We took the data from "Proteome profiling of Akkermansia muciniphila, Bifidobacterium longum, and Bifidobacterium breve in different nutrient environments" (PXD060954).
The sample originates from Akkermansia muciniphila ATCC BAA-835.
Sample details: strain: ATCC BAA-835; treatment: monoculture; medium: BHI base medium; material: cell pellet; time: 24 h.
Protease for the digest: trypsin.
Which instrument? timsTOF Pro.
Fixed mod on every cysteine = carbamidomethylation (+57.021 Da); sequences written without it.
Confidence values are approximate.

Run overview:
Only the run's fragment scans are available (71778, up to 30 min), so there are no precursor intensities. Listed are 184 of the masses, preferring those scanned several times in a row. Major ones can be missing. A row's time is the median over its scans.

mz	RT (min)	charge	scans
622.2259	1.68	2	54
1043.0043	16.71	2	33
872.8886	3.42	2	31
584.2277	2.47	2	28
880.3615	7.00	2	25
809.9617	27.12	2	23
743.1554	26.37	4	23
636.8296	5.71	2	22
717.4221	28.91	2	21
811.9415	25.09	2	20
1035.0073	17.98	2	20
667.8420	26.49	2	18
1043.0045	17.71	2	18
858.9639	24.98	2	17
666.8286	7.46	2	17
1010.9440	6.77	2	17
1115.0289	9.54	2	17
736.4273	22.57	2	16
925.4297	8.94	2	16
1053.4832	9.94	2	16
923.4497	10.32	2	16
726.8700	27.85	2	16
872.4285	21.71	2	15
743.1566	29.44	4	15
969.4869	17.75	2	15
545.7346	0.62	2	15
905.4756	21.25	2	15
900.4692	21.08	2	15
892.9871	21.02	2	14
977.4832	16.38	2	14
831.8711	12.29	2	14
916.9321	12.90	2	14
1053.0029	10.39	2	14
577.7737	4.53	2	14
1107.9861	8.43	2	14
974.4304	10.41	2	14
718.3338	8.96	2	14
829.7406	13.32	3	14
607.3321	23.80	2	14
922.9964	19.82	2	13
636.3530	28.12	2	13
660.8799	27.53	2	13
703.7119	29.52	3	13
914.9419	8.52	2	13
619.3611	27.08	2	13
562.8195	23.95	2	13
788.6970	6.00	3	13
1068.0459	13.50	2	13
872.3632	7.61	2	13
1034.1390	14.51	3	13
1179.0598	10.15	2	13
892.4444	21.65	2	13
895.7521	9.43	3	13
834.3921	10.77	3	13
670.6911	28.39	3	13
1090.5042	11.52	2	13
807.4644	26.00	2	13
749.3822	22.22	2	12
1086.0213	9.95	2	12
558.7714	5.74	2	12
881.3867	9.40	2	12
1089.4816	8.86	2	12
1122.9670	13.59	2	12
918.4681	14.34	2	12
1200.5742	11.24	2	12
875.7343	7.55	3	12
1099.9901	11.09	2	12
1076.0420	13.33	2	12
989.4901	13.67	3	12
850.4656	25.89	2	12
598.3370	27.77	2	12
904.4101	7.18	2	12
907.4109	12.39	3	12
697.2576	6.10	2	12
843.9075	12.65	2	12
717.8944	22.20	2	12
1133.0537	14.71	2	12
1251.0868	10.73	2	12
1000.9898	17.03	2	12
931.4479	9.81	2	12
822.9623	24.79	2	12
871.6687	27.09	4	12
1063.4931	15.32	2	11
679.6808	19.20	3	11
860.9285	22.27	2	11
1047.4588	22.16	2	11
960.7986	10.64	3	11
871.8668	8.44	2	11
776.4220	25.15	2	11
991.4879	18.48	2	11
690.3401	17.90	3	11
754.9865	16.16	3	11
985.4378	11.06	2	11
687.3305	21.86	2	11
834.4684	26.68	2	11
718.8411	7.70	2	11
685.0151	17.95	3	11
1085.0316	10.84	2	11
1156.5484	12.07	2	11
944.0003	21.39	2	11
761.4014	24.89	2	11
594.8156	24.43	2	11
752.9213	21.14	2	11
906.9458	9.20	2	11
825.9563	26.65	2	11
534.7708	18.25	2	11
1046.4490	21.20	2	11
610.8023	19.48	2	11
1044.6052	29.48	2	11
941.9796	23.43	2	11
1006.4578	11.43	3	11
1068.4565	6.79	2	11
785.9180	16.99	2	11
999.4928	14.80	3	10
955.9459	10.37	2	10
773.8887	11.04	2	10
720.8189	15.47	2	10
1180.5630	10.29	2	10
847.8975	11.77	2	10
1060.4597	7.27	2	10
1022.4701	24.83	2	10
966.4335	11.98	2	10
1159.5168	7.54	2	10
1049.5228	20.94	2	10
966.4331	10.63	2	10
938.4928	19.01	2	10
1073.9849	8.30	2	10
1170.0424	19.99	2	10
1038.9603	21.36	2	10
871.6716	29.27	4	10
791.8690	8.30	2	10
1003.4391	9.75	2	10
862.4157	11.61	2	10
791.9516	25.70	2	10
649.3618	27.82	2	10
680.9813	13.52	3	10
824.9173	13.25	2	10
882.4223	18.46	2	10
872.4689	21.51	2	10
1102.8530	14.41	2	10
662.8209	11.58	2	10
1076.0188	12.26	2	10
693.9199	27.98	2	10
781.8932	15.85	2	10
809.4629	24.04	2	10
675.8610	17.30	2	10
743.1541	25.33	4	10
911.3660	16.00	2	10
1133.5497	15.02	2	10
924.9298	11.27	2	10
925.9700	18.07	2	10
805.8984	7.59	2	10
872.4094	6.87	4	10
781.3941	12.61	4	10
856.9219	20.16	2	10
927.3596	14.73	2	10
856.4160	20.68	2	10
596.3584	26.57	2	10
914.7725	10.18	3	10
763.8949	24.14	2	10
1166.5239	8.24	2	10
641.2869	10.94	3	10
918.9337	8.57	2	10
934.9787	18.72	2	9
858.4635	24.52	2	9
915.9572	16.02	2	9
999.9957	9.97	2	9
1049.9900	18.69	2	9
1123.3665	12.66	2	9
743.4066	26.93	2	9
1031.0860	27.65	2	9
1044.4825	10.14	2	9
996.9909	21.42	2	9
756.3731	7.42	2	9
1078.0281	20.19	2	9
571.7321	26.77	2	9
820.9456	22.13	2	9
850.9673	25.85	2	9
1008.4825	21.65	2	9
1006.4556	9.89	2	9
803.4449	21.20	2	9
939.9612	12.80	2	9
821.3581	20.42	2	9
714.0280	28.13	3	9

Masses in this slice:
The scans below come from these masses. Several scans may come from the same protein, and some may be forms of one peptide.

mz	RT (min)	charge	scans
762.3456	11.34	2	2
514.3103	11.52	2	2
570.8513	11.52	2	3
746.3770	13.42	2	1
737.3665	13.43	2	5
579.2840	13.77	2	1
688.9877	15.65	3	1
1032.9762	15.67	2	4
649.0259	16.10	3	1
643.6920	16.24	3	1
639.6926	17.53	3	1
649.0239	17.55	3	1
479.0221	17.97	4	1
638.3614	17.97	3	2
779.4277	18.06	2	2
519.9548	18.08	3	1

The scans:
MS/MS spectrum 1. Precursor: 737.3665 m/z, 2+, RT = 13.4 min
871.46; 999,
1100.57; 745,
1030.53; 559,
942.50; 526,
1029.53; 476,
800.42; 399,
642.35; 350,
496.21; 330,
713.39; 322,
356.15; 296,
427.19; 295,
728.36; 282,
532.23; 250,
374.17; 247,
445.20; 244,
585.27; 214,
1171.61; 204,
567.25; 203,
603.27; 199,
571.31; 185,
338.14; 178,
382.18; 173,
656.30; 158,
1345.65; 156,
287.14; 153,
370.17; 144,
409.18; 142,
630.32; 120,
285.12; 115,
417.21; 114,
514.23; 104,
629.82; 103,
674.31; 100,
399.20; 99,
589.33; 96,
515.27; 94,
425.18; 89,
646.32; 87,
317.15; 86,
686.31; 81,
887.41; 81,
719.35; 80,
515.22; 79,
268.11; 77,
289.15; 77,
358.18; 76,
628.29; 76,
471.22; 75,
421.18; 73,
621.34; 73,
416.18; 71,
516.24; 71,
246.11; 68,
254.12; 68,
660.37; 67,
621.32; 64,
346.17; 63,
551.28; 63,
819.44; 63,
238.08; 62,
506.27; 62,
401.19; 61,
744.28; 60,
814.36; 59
Top candidate: no peptide assigned

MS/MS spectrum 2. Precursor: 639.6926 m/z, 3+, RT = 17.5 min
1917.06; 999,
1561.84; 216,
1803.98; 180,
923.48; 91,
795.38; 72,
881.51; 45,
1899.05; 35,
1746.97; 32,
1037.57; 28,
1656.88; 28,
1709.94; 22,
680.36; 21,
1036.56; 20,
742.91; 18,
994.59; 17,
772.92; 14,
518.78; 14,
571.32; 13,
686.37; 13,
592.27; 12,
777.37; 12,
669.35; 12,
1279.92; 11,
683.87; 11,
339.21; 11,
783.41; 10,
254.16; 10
Top candidate: IGGKPVTEVIKDTEW[Trp->Kynurenin]LK (confidence 35%)
From: Malate dehydrogenase (mdh, B2UKY5), if the peptide is right
Ion assignments: 680.36 is y5 | 795.38 is y6 | 923.48 is y7 | 1036.56 is y8 | 518.78 is y8 2+ | 1561.84 is y13 | 1746.97 is y15 | 1803.98 is y16 | 881.51 is b9 | 994.59 is b10 | 777.37 is y6-H2O | 772.92 is y13-NH3 2+ | 1917.06 is prec

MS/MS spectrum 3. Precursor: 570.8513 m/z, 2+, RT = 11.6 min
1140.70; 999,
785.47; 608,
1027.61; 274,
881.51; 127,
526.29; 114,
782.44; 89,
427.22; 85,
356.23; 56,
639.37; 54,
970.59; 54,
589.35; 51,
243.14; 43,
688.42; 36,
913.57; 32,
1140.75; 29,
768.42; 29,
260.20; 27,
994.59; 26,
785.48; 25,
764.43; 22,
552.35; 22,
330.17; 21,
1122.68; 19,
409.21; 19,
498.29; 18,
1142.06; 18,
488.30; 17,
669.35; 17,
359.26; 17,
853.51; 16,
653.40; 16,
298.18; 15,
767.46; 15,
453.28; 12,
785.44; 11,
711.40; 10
Top candidate: IGGKPVTEVIK (confidence 99%)
From: Malate dehydrogenase (mdh, B2UKY5)
Ion assignments: 260.20 is y2 | 359.26 is y3 | 488.30 is y4 | 589.35 is y5 | 688.42 is y6 | 785.48 is y7 | 913.57 is y8 | 970.59 is y9 | 1027.61 is y10 | 356.23 is b4 | 453.28 is b5 | 552.35 is b6 | 653.40 is b7 | 782.44 is b8 | 881.51 is b9 | 994.59 is b10 | 767.46 is y7-H2O | 764.43 is b8-H2O | 853.51 is a9 | 1140.70 is prec | 243.14 is GGK internal | 298.18 is PVT internal | 330.17 is VTE internal | 427.22 is PVTE internal | 526.29 is PVTEV internal | 639.37 is PVTEVI internal

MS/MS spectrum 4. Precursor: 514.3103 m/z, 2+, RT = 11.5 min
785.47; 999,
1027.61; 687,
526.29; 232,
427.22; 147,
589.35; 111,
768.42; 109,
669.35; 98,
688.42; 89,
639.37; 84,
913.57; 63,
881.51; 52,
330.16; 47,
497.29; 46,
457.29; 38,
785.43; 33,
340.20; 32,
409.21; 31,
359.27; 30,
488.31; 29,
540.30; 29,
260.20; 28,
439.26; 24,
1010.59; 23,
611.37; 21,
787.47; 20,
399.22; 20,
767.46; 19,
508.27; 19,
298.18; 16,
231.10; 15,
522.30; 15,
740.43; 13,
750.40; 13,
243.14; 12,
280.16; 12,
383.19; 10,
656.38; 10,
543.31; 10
Against scan 3, the neutral mass is about 113.08 Da lighter. Recurring here: scan 3's y2, y3, y4, y5, y6, y7 and y8. Shifted by that mass: scan 3's b4 to 243.14 (b3 here), b5 to 340.20 (b4 here), b6 to 439.26 (b5 here), b8 to 669.35 (b7 here), b9 to 768.42 (b8 here).
Top candidate: GGKPVTEVIK (confidence 99%)
From: Malate dehydrogenase (mdh, B2UKY5)
Ion assignments: 260.20 is y2 | 359.27 is y3 | 488.31 is y4 | 589.35 is y5 | 688.42 is y6 | 785.47 is y7 | 913.57 is y8 | 457.29 is y8 2+ | 243.14 is b3 | 340.20 is b4 | 439.26 is b5 | 669.35 is b7 | 768.42 is b8 | 881.51 is b9 | 767.46 is y7-H2O | 522.30 is b6-H2O | 750.40 is b8-H2O | 1027.61 is prec | 231.10 is TE internal | 298.18 is PVT internal | 330.16 is VTE internal | 427.22 is PVTE internal | 526.29 is PVTEV internal | 639.37 is PVTEVI internal

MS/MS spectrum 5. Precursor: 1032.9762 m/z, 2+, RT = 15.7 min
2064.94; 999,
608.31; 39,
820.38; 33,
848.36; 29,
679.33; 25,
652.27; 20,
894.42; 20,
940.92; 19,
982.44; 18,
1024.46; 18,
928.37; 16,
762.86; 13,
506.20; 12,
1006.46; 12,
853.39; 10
Top candidate: AIWGNHSSTQYPDFTNAR (confidence 90%)
From: Malate dehydrogenase (mdh, B2UKY5)
Ion assignments: 608.31 is y5 | 820.38 is y7 | 940.92 is y16 2+ | 679.33 is b6 | 853.39 is b8 | 1024.46 is prec-NH3 2+ | 2064.94 is prec

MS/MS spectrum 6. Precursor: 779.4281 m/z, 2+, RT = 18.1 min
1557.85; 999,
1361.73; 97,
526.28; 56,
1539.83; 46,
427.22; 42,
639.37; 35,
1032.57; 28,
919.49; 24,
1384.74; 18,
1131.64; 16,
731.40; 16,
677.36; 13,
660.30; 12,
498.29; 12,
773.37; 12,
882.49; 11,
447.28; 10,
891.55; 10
Top candidate: PVTEVIKDTEWLK (confidence 90%)
From: Malate dehydrogenase (mdh, B2UKY5)
Ion assignments: 919.49 is y7 | 1032.57 is y8 | 1131.64 is y9 | 1361.73 is y11 | 427.22 is b4 | 526.28 is b5 | 639.37 is b6 | 882.49 is b8 | 773.37 is y6-H2O | 1557.85 is prec

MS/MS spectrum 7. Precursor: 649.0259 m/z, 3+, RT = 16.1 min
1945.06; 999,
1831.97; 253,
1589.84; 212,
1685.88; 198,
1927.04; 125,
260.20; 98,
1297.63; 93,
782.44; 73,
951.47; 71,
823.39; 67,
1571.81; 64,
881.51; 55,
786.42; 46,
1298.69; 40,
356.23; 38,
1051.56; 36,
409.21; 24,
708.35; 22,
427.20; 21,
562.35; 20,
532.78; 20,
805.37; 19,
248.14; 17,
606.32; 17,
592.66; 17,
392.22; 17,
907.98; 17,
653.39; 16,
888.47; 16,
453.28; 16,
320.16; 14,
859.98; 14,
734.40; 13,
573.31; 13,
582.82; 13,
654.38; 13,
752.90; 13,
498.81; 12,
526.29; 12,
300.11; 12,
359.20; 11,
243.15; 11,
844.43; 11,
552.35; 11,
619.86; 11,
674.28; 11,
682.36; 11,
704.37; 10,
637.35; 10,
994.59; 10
Relative to scan 3, the neutral mass is about 804.37 Da heavier. Shared peaks include scan 3's b4, b5, b6, b7, b8, b9, b10 and y2. Shifted by that mass: scan 3's y7 to 1589.84 (y13 here), y10 to 1831.97 (y16 here).
Top candidate: IGGKPVTEVIKDTEW[Dioxidation]LK (confidence 90%)
From: Malate dehydrogenase (mdh, B2UKY5)
Ion assignments: 260.20 is y2 | 708.35 is y5 | 823.39 is y6 | 951.47 is y7 | 532.78 is y8 2+ | 1589.84 is y13 | 1831.97 is y16 | 356.23 is b4 | 453.28 is b5 | 552.35 is b6 | 653.39 is b7 | 782.44 is b8 | 881.51 is b9 | 994.59 is b10 | 734.40 is b14 2+ | 1685.88 is b15 | 805.37 is y6-H2O | 573.31 is y9-H2O 2+ | 1571.81 is y13-H2O | 786.42 is y13-H2O 2+ | 907.98 is y16-NH3 2+ | 1945.06 is prec

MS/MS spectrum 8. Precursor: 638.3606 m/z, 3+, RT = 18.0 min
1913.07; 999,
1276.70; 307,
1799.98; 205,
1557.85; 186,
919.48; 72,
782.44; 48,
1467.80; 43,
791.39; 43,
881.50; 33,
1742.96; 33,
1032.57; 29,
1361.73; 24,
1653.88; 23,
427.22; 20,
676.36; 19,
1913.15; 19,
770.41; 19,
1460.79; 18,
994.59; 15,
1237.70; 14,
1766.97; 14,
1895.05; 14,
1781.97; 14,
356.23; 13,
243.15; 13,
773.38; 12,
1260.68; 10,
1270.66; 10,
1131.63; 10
Against scan 7, this peptide measures about 32.00 Da lighter. The peaks in common include that scan's b4, b8, b9 and b10. Shifted by that mass: scan 7's b15 to 1653.88, y5 to 676.36, y6 to 791.39, y7 to 919.48, y13 to 1557.85.
Top candidate: IGGKPVTEVIKDTEWLK (confidence 99%)
From: Malate dehydrogenase (mdh, B2UKY5)
Ion assignments: 676.36 is y5 | 791.39 is y6 | 919.48 is y7 | 1032.57 is y8 | 1131.63 is y9 | 1260.68 is y10 | 1361.73 is y11 | 1460.79 is y12 | 1557.85 is y13 | 1742.96 is y15 | 1799.98 is y16 | 356.23 is b4 | 782.44 is b8 | 881.50 is b9 | 994.59 is b10 | 1237.70 is b12 | 1467.80 is b14 | 1653.88 is b15 | 1766.97 is b16 | 773.38 is y6-H2O | 1781.97 is y16-H2O | 1913.07 is prec | 243.15 is GGK internal | 427.22 is PVTE internal

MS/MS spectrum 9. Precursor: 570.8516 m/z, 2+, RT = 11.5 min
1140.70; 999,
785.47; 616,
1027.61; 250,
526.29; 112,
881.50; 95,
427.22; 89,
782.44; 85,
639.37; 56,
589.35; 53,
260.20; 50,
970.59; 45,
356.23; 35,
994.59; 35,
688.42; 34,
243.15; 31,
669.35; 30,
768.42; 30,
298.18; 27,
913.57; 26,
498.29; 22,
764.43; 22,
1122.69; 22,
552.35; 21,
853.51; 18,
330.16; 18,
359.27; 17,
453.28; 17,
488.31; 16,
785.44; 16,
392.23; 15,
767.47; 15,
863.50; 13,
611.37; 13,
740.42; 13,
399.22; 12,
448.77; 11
Same precursor as scan 3 and at about the same time. Shared peaks include that scan's y3, y4, y5, y6, y7, y8, y9 and y10.
Top candidate: IGGKPVTEVIK (confidence 99%)
From: Malate dehydrogenase (mdh, B2UKY5)
Ion assignments: 260.20 is y2 | 359.27 is y3 | 488.31 is y4 | 589.35 is y5 | 688.42 is y6 | 785.47 is y7 | 913.57 is y8 | 970.59 is y9 | 1027.61 is y10 | 356.23 is b4 | 453.28 is b5 | 552.35 is b6 | 782.44 is b8 | 881.50 is b9 | 994.59 is b10 | 767.47 is y7-H2O | 448.77 is y8-NH3 2+ | 764.43 is b8-H2O | 863.50 is b9-H2O | 853.51 is a9 | 1140.70 is prec | 298.18 is PVT internal | 330.16 is VTE internal | 427.22 is PVTE internal | 526.29 is PVTEV internal | 639.37 is PVTEVI internal

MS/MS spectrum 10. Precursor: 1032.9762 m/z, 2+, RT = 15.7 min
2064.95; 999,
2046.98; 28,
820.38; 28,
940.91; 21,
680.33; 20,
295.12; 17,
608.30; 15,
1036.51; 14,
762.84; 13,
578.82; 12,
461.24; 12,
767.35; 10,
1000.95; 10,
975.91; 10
Same precursor as scan 5 and at about the same time. Shared peaks include that scan's y5, y7 and y16 2+.
Top candidate: AIWGNHSSTQYPDFTNAR (confidence 60%)
From: Malate dehydrogenase (mdh, B2UKY5), if the peptide is right
Ion assignments: 461.24 is y4 | 608.30 is y5 | 820.38 is y7 | 940.91 is y16 2+ | 2064.95 is prec

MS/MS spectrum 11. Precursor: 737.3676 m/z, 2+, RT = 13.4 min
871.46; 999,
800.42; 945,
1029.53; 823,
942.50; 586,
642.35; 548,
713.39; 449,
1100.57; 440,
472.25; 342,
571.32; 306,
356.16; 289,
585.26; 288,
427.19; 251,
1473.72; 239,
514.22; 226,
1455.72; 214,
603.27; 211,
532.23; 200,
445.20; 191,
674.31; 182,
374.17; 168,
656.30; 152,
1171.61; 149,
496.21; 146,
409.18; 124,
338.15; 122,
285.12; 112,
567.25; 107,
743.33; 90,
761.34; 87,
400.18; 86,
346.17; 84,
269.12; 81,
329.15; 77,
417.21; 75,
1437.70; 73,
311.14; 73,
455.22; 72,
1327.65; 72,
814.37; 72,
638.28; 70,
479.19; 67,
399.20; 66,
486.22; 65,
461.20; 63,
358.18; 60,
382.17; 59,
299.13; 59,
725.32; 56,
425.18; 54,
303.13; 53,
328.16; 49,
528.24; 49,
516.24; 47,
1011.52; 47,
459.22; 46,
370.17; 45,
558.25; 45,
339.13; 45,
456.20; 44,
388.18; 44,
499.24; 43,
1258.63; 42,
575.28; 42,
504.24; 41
Top candidate: GASSAASAASAAVDT[Dehydrated]VR (confidence 55%) / GASSAASAASAAVD[Dehydrated]TVR (confidence 30%)
Same sequence; the site is what is uncertain.
From: Malate dehydrogenase (mdh, B2UKY5)
Ion assignments for the leading candidate: 472.25 is y4 | 571.32 is y5 | 642.35 is y6 | 713.39 is y7 | 800.42 is y8 | 871.46 is y9 | 942.50 is y10 | 1029.53 is y11 | 1100.57 is y12 | 1171.61 is y13 | 1258.63 is y14 | 303.13 is b4 | 374.17 is b5 | 445.20 is b6 | 532.23 is b7 | 603.27 is b8 | 674.31 is b9 | 761.34 is b10 | 455.22 is y4-NH3 | 1011.52 is y11-H2O | 1327.65 is y15-H2O | 285.12 is b4-H2O | 356.16 is b5-H2O | 427.19 is b6-H2O | 514.22 is b7-H2O | 585.26 is b8-H2O | 656.30 is b9-H2O | 743.33 is b10-H2O | 814.37 is b11-H2O | 346.17 is a5 | 417.21 is a6 | 504.24 is a7 | 575.28 is a8 | 1473.72 is prec

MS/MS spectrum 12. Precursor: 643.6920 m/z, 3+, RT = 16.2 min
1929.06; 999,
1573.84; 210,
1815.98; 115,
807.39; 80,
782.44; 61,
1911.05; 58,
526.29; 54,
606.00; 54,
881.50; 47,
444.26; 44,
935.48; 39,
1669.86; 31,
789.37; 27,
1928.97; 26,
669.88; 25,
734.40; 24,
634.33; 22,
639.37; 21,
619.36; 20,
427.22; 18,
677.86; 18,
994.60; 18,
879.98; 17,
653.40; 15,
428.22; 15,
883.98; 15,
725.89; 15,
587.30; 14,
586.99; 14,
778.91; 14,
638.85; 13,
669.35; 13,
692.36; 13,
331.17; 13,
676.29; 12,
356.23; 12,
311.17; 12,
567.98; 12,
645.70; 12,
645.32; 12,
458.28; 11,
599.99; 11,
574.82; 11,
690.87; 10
Compared with scan 8, this peptide measures about 15.99 Da heavier. Shared peaks include scan 8's b4, b8, b9 and b10. Shifted by that mass: that scan's b15 to 1669.86, y5 to 692.36, y6 to 807.39, y7 to 935.48, y13 to 1573.84.
Top candidate: IGGKPVTEVIKDTEW[Oxidation]LK (confidence 75%)
From: Malate dehydrogenase (mdh, B2UKY5), if the peptide is right
Ion assignments: 692.36 is y5 | 807.39 is y6 | 935.48 is y7 | 638.85 is y10 2+ | 1573.84 is y13 | 879.98 is y15 2+ | 586.99 is y15 3+ | 1815.98 is y16 | 356.23 is b4 | 653.40 is b7 | 782.44 is b8 | 881.50 is b9 | 994.60 is b10 | 619.36 is b12 2+ | 669.88 is b13 2+ | 734.40 is b14 2+ | 1669.86 is b15 | 444.26 is y3-H2O | 789.37 is y6-H2O | 778.91 is y13-NH3 2+ | 725.89 is b14-NH3 2+ | 1929.06 is prec | 526.29 is PVTEV internal | 639.37 is PVTEVI internal

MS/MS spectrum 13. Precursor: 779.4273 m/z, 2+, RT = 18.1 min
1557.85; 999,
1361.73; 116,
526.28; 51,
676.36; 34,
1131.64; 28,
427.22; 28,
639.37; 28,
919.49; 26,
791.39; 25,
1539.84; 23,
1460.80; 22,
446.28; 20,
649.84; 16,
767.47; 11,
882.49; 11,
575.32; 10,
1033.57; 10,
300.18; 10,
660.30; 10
The same precursor as scan 6 and at about the same time. The peaks in common include that scan's b4, b5, b6, b8, y7, y9 and y11.
Top candidate: PVTEVIKDTEWLK (confidence 99%)
From: Malate dehydrogenase (mdh, B2UKY5)
Ion assignments: 446.28 is y3 | 575.32 is y4 | 676.36 is y5 | 791.39 is y6 | 919.49 is y7 | 1131.64 is y9 | 1361.73 is y11 | 1460.80 is y12 | 427.22 is b4 | 526.28 is b5 | 639.37 is b6 | 767.47 is b7 | 882.49 is b8 | 649.84 is b11 2+ | 1557.85 is prec

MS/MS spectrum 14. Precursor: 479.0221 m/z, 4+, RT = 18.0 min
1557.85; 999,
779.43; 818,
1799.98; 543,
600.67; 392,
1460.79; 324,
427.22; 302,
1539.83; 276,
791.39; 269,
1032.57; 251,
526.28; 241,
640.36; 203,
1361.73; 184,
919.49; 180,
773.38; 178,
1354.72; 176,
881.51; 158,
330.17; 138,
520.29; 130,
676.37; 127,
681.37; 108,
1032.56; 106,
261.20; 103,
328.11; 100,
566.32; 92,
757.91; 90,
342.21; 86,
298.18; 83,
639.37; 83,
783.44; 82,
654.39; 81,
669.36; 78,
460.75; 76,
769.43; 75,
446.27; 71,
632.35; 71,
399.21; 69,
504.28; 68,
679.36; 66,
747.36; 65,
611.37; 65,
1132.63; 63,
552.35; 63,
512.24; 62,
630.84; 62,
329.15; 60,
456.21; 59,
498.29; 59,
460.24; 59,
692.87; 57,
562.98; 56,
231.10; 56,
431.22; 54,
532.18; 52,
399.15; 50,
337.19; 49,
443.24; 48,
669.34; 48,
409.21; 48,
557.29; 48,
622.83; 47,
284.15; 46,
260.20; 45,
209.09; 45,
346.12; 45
The same neutral mass as scan 8, at another charge and at about the same time. Recurring here: that scan's y5, y6, y7, y8, y11, y12, y13 and y16.
Top candidate: IGGKPVTEVIKDTEWLK (confidence 99%)
From: Malate dehydrogenase (mdh, B2UKY5)
Ion assignments: 260.20 is y2 | 446.27 is y3 | 676.37 is y5 | 791.39 is y6 | 919.49 is y7 | 460.24 is y7 2+ | 1032.57 is y8 | 566.32 is y9 2+ | 630.84 is y10 2+ | 1361.73 is y11 | 681.37 is y11 2+ | 1460.79 is y12 | 1557.85 is y13 | 779.43 is y13 2+ | 1799.98 is y16 | 600.67 is y16 3+ | 552.35 is b6 | 881.51 is b9 | 773.38 is y6-H2O | 1539.83 is y13-H2O | 231.10 is TE internal | 298.18 is PVT internal | 328.11 is DTE-H2O internal | 330.17 is VTE internal | 346.12 is DTE internal | 427.22 is PVTE internal | 526.28 is PVTEV internal | 639.37 is PVTEVI internal

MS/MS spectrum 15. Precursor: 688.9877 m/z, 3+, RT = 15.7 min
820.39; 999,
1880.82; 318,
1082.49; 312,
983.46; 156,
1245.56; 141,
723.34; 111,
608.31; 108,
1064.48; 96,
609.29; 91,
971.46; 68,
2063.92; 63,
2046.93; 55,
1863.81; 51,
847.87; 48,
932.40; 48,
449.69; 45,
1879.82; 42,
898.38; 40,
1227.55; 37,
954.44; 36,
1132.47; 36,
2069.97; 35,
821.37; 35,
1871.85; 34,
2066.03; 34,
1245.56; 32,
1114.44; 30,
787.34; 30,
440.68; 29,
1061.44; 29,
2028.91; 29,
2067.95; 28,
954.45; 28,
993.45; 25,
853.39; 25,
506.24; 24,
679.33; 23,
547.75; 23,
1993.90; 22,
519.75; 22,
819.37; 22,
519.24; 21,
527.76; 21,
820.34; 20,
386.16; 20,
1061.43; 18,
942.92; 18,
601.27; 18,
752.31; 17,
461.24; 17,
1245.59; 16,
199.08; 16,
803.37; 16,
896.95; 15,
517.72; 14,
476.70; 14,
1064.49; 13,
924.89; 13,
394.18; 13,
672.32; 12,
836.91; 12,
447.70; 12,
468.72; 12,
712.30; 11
Same neutral mass as scan 5, at another charge and at about the same time. The peaks in common include scan 5's b6, b8, y5 and y7.
Top candidate: AIWGNHSSTQYPDFTNAR (confidence 99%)
From: Malate dehydrogenase (mdh, B2UKY5)
Ion assignments: 461.24 is y4 | 608.31 is y5 | 723.34 is y6 | 820.39 is y7 | 983.46 is y8 | 819.37 is y14 2+ | 847.87 is y15 2+ | 1880.82 is y16 | 1993.90 is y17 | 679.33 is b6 | 853.39 is b8 | 954.44 is b9 | 1082.49 is b10 | 1245.56 is b11 | 803.37 is y7-NH3 | 547.75 is y9-NH3 2+ | 1863.81 is y16-NH3 | 932.40 is y16-NH3 2+ | 468.72 is b9-H2O 2+ | 1064.49 is b10-H2O | 1227.55 is b11-H2O

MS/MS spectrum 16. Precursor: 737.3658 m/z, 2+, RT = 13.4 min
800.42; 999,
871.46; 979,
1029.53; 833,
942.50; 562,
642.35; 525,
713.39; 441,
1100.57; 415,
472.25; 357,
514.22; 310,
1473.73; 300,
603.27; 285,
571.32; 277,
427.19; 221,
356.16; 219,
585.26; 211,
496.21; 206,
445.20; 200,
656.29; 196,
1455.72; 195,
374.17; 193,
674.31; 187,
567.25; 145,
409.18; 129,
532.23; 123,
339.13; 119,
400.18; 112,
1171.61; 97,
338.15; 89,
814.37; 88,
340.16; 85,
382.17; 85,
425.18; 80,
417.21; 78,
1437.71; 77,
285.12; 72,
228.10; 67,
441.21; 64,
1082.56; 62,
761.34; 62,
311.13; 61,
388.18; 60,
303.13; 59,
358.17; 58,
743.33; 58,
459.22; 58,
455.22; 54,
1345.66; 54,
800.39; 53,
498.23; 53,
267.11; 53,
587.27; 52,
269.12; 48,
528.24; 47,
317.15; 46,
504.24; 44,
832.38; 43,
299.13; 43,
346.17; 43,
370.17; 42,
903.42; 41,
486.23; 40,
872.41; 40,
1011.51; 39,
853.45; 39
Top candidate: GASSAASAASAAVDT[Dehydrated]VR (confidence 55%) / GASSAASAASAAVD[Dehydrated]TVR (confidence 30%)
Same sequence; the site is what is uncertain.
From: Malate dehydrogenase (mdh, B2UKY5)
Ion assignments for the leading candidate: 472.25 is y4 | 571.32 is y5 | 642.35 is y6 | 713.39 is y7 | 800.42 is y8 | 871.46 is y9 | 942.50 is y10 | 1029.53 is y11 | 1100.57 is y12 | 1171.61 is y13 | 1345.66 is y15 | 303.13 is b4 | 374.17 is b5 | 445.20 is b6 | 532.23 is b7 | 603.27 is b8 | 674.31 is b9 | 761.34 is b10 | 832.38 is b11 | 903.42 is b12 | 455.22 is y4-NH3 | 853.45 is y9-H2O | 1011.51 is y11-H2O | 1082.56 is y12-H2O | 285.12 is b4-H2O | 356.16 is b5-H2O | 427.19 is b6-H2O | 514.22 is b7-H2O | 585.26 is b8-H2O | 656.29 is b9-H2O | 743.33 is b10-H2O | 814.37 is b11-H2O | 346.17 is a5 | 417.21 is a6 | 504.24 is a7 | 1473.73 is prec | 317.15 is ASSA internal

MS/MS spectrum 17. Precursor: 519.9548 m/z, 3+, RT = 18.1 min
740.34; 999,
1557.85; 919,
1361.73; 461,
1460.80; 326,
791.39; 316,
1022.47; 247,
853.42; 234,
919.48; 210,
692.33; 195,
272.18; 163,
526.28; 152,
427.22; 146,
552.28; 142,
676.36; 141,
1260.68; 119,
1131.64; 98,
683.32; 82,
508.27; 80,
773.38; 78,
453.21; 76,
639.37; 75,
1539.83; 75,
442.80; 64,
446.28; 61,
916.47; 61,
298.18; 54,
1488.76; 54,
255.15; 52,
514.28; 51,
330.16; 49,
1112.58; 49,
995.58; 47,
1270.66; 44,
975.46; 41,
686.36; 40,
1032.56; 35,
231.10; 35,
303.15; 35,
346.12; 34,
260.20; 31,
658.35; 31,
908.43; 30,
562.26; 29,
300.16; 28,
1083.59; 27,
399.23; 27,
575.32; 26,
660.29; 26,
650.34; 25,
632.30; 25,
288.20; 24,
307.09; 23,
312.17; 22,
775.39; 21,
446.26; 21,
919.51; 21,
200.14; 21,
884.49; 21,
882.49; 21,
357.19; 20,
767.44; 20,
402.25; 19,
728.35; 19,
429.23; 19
Same neutral mass as scan 6, at another charge and at about the same time. Shared peaks include scan 6's b4, b5, b6, b8, y7, y8, y9 and y11.
Top candidate: PVTEVIKDTEWLK (confidence 99%)
From: Malate dehydrogenase (mdh, B2UKY5)
Ion assignments: 260.20 is y2 | 446.28 is y3 | 575.32 is y4 | 676.36 is y5 | 791.39 is y6 | 919.48 is y7 | 1032.56 is y8 | 1131.64 is y9 | 1260.68 is y10 | 1361.73 is y11 | 1460.80 is y12 | 298.18 is b3 | 427.22 is b4 | 526.28 is b5 | 639.37 is b6 | 882.49 is b8 | 1112.58 is b10 | 658.35 is y5-H2O | 773.38 is y6-H2O | 508.27 is b5-H2O | 514.28 is prec-NH3 3+ | 1557.85 is prec | 330.16 is VTE internal | 346.12 is DTE internal | 429.23 is VTEV internal

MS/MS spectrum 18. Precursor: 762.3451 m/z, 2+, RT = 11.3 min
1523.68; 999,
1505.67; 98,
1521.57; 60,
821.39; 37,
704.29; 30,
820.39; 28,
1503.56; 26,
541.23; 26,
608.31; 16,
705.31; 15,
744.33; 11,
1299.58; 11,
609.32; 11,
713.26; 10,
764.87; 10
Compared with scan 15, the neutral mass is about 541.27 Da lighter. The peaks in common include scan 15's y5 and y7. Moved by the same mass: scan 15's b10 to 541.23 (b5 here), b11 to 704.29 (b6 here).
Top candidate: HSSTQYPDFTNAR (confidence 90%)
From: Malate dehydrogenase (mdh, B2UKY5)
Ion assignments: 608.31 is y5 | 820.39 is y7 | 1299.58 is y11 | 541.23 is b5 | 704.29 is b6 | 1523.68 is prec

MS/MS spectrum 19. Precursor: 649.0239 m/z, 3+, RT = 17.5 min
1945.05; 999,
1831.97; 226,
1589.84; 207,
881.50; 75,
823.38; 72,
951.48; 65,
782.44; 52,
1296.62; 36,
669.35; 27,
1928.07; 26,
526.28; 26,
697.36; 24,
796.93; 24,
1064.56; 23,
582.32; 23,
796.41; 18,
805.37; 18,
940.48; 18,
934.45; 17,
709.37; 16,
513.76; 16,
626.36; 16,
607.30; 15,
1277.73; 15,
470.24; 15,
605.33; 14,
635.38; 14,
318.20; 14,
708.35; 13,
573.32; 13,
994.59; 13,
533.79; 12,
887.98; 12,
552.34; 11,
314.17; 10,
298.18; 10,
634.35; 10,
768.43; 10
Same precursor as scan 7. The peaks in common include that scan's b8, b9, b10, y5, y6, y7, y13 and y16.
Top candidate: IGGKPVTEVIKDTEW[Dioxidation]LK (confidence 85%)
From: Malate dehydrogenase (mdh, B2UKY5)
Ion assignments: 607.30 is y4 | 708.35 is y5 | 823.38 is y6 | 951.48 is y7 | 1064.56 is y8 | 582.32 is y9 2+ | 697.36 is y11 2+ | 1589.84 is y13 | 887.98 is y15 2+ | 1831.97 is y16 | 552.34 is b6 | 782.44 is b8 | 881.50 is b9 | 994.59 is b10 | 805.37 is y6-H2O | 934.45 is y7-NH3 | 573.32 is y9-H2O 2+ | 635.38 is b7-H2O | 1945.05 is prec | 298.18 is PVT internal | 526.28 is PVTEV internal

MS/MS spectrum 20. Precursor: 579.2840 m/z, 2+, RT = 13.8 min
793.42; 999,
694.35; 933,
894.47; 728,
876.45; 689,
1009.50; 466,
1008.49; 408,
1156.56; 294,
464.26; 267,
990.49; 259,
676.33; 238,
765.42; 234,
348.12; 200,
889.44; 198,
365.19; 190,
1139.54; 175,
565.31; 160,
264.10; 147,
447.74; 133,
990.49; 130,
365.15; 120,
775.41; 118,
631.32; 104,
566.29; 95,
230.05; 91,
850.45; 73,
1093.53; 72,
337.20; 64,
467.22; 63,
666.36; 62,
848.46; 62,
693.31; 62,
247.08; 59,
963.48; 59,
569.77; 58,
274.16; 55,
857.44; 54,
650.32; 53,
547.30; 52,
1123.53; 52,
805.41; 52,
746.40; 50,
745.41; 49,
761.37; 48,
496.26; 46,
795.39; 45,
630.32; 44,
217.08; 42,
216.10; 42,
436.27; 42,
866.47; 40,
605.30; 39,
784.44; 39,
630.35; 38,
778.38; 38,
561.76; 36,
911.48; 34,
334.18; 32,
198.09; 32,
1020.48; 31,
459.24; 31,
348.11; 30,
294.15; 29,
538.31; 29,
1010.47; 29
Top candidate: AGVHVTEVTNM (confidence 99%)
From: Malate dehydrogenase (mdh, B2UKY5)
Ion assignments: 264.10 is y2 | 365.15 is y3 | 365.19 is b4 | 464.26 is b5 | 565.31 is b6 | 694.35 is b7 | 793.42 is b8 | 894.47 is b9 | 447.74 is b9 2+ | 247.08 is y2-NH3 | 348.12 is y3-NH3 | 547.30 is b6-H2O | 676.33 is b7-H2O | 775.41 is b8-H2O | 876.45 is b9-H2O | 990.49 is b10-H2O | 337.20 is a4 | 436.27 is a5 | 765.42 is a8 | 866.47 is a9 | 198.09 is TN-H2O internal | 216.10 is TN internal | 467.22 is HVTE internal

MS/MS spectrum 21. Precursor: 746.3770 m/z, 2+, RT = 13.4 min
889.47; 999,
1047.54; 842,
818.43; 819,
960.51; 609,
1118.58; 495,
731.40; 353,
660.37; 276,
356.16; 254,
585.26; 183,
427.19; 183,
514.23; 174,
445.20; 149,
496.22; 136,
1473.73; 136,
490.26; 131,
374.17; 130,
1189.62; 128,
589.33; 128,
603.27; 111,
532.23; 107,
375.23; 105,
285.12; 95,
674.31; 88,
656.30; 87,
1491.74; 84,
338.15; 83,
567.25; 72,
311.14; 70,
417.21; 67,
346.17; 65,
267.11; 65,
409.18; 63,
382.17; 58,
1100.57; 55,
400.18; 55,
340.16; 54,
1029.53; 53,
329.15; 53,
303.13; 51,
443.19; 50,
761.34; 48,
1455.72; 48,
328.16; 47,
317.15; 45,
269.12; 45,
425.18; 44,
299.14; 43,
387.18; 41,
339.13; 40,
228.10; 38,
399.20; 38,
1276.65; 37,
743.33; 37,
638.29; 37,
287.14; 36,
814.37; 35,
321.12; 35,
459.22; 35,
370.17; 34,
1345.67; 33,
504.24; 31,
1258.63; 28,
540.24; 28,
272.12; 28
Top candidate: GASSAASAASAAVDTVR (confidence 90%)
From: Malate dehydrogenase (mdh, B2UKY5)
Ion assignments: 375.23 is y3 | 490.26 is y4 | 589.33 is y5 | 660.37 is y6 | 731.40 is y7 | 818.43 is y8 | 889.47 is y9 | 960.51 is y10 | 1047.54 is y11 | 1118.58 is y12 | 1189.62 is y13 | 1276.65 is y14 | 303.13 is b4 | 374.17 is b5 | 445.20 is b6 | 532.23 is b7 | 603.27 is b8 | 674.31 is b9 | 761.34 is b10 | 1029.53 is y11-H2O | 1100.57 is y12-H2O | 1258.63 is y14-H2O | 1345.67 is y15-H2O | 285.12 is b4-H2O | 356.16 is b5-H2O | 427.19 is b6-H2O | 514.23 is b7-H2O | 585.26 is b8-H2O | 656.30 is b9-H2O | 743.33 is b10-H2O | 814.37 is b11-H2O | 346.17 is a5 | 417.21 is a6 | 504.24 is a7 | 1491.74 is prec | 317.15 is ASSA internal

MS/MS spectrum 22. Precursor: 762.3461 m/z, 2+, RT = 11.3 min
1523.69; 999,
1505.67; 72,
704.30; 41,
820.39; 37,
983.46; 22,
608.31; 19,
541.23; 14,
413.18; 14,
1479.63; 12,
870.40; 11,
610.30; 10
Same precursor as scan 18 and at about the same time. The peaks in common include that scan's b5, b6, y5 and y7.
Top candidate: HSSTQYPDFTNAR (confidence 90%)
From: Malate dehydrogenase (mdh, B2UKY5)
Ion assignments: 608.31 is y5 | 820.39 is y7 | 983.46 is y8 | 413.18 is b4 | 541.23 is b5 | 704.30 is b6 | 1523.69 is prec

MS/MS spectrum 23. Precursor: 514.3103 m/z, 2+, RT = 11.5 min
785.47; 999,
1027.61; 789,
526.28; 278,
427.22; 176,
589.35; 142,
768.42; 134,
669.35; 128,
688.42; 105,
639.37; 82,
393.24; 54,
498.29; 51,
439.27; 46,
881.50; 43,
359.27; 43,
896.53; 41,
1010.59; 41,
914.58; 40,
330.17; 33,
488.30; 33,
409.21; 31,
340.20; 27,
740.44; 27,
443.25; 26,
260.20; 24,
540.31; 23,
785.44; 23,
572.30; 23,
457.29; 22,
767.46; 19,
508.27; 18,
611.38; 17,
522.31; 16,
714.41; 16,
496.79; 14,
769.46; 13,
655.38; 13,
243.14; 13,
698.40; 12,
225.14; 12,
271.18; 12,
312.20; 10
Same precursor as scan 4 and at about the same time. Recurring here: that scan's b9, y2, y3, y4, y5, y6, y7 and y8 2+.
Top candidate: GGKPVTEVIK (confidence 99%)
From: Malate dehydrogenase (mdh, B2UKY5)
Ion assignments: 260.20 is y2 | 359.27 is y3 | 488.30 is y4 | 589.35 is y5 | 688.42 is y6 | 785.47 is y7 | 393.24 is y7 2+ | 457.29 is y8 2+ | 243.14 is b3 | 340.20 is b4 | 439.27 is b5 | 540.31 is b6 | 669.35 is b7 | 768.42 is b8 | 881.50 is b9 | 767.46 is y7-H2O | 896.53 is y8-NH3 | 225.14 is b3-H2O | 522.31 is b6-H2O | 312.20 is a4 | 1027.61 is prec | 330.17 is VTE internal | 427.22 is PVTE internal | 443.25 is TEVI internal | 526.28 is PVTEV internal | 639.37 is PVTEVI internal

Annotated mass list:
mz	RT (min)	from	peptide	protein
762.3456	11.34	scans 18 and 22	HSSTQYPDFTNAR	mdh
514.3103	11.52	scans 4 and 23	GGKPVTEVIK	mdh
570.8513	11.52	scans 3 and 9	IGGKPVTEVIK	mdh
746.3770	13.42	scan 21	GASSAASAASAAVDTVR	mdh
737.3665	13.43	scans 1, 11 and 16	GASSAASAASAAVDT[Dehydrated]VR (site uncertain)	mdh
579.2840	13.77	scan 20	AGVHVTEVTNM	mdh
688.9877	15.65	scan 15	AIWGNHSSTQYPDFTNAR	mdh
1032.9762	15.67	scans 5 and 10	AIWGNHSSTQYPDFTNAR	mdh
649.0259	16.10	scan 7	IGGKPVTEVIKDTEW[Dioxidation]LK	mdh
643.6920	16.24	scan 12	IGGKPVTEVIKDTEW[Oxidation]LK (uncertain)	mdh, if the peptide is right
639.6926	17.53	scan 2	IGGKPVTEVIKDTEW[Trp->Kynurenin]LK (only a guess)	mdh, if the peptide is right
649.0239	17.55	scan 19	IGGKPVTEVIKDTEW[Dioxidation]LK	mdh
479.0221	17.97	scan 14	IGGKPVTEVIKDTEWLK	mdh
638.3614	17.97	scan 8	IGGKPVTEVIKDTEWLK	mdh
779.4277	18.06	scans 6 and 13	PVTEVIKDTEWLK	mdh
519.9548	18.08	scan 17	PVTEVIKDTEWLK	mdh

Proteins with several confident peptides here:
- Scans 3, 4, 5, 6, 7, 8, 9, 11, 13, 14, 15, 16, 17, 18, 19, 20, 21, 22 and 23: 8 peptides of Malate dehydrogenase (mdh, B2UKY5). These scans cover residues 171-216 and 235-251 of its 329 residues. Scans 2, 10 and 12 may belong here too.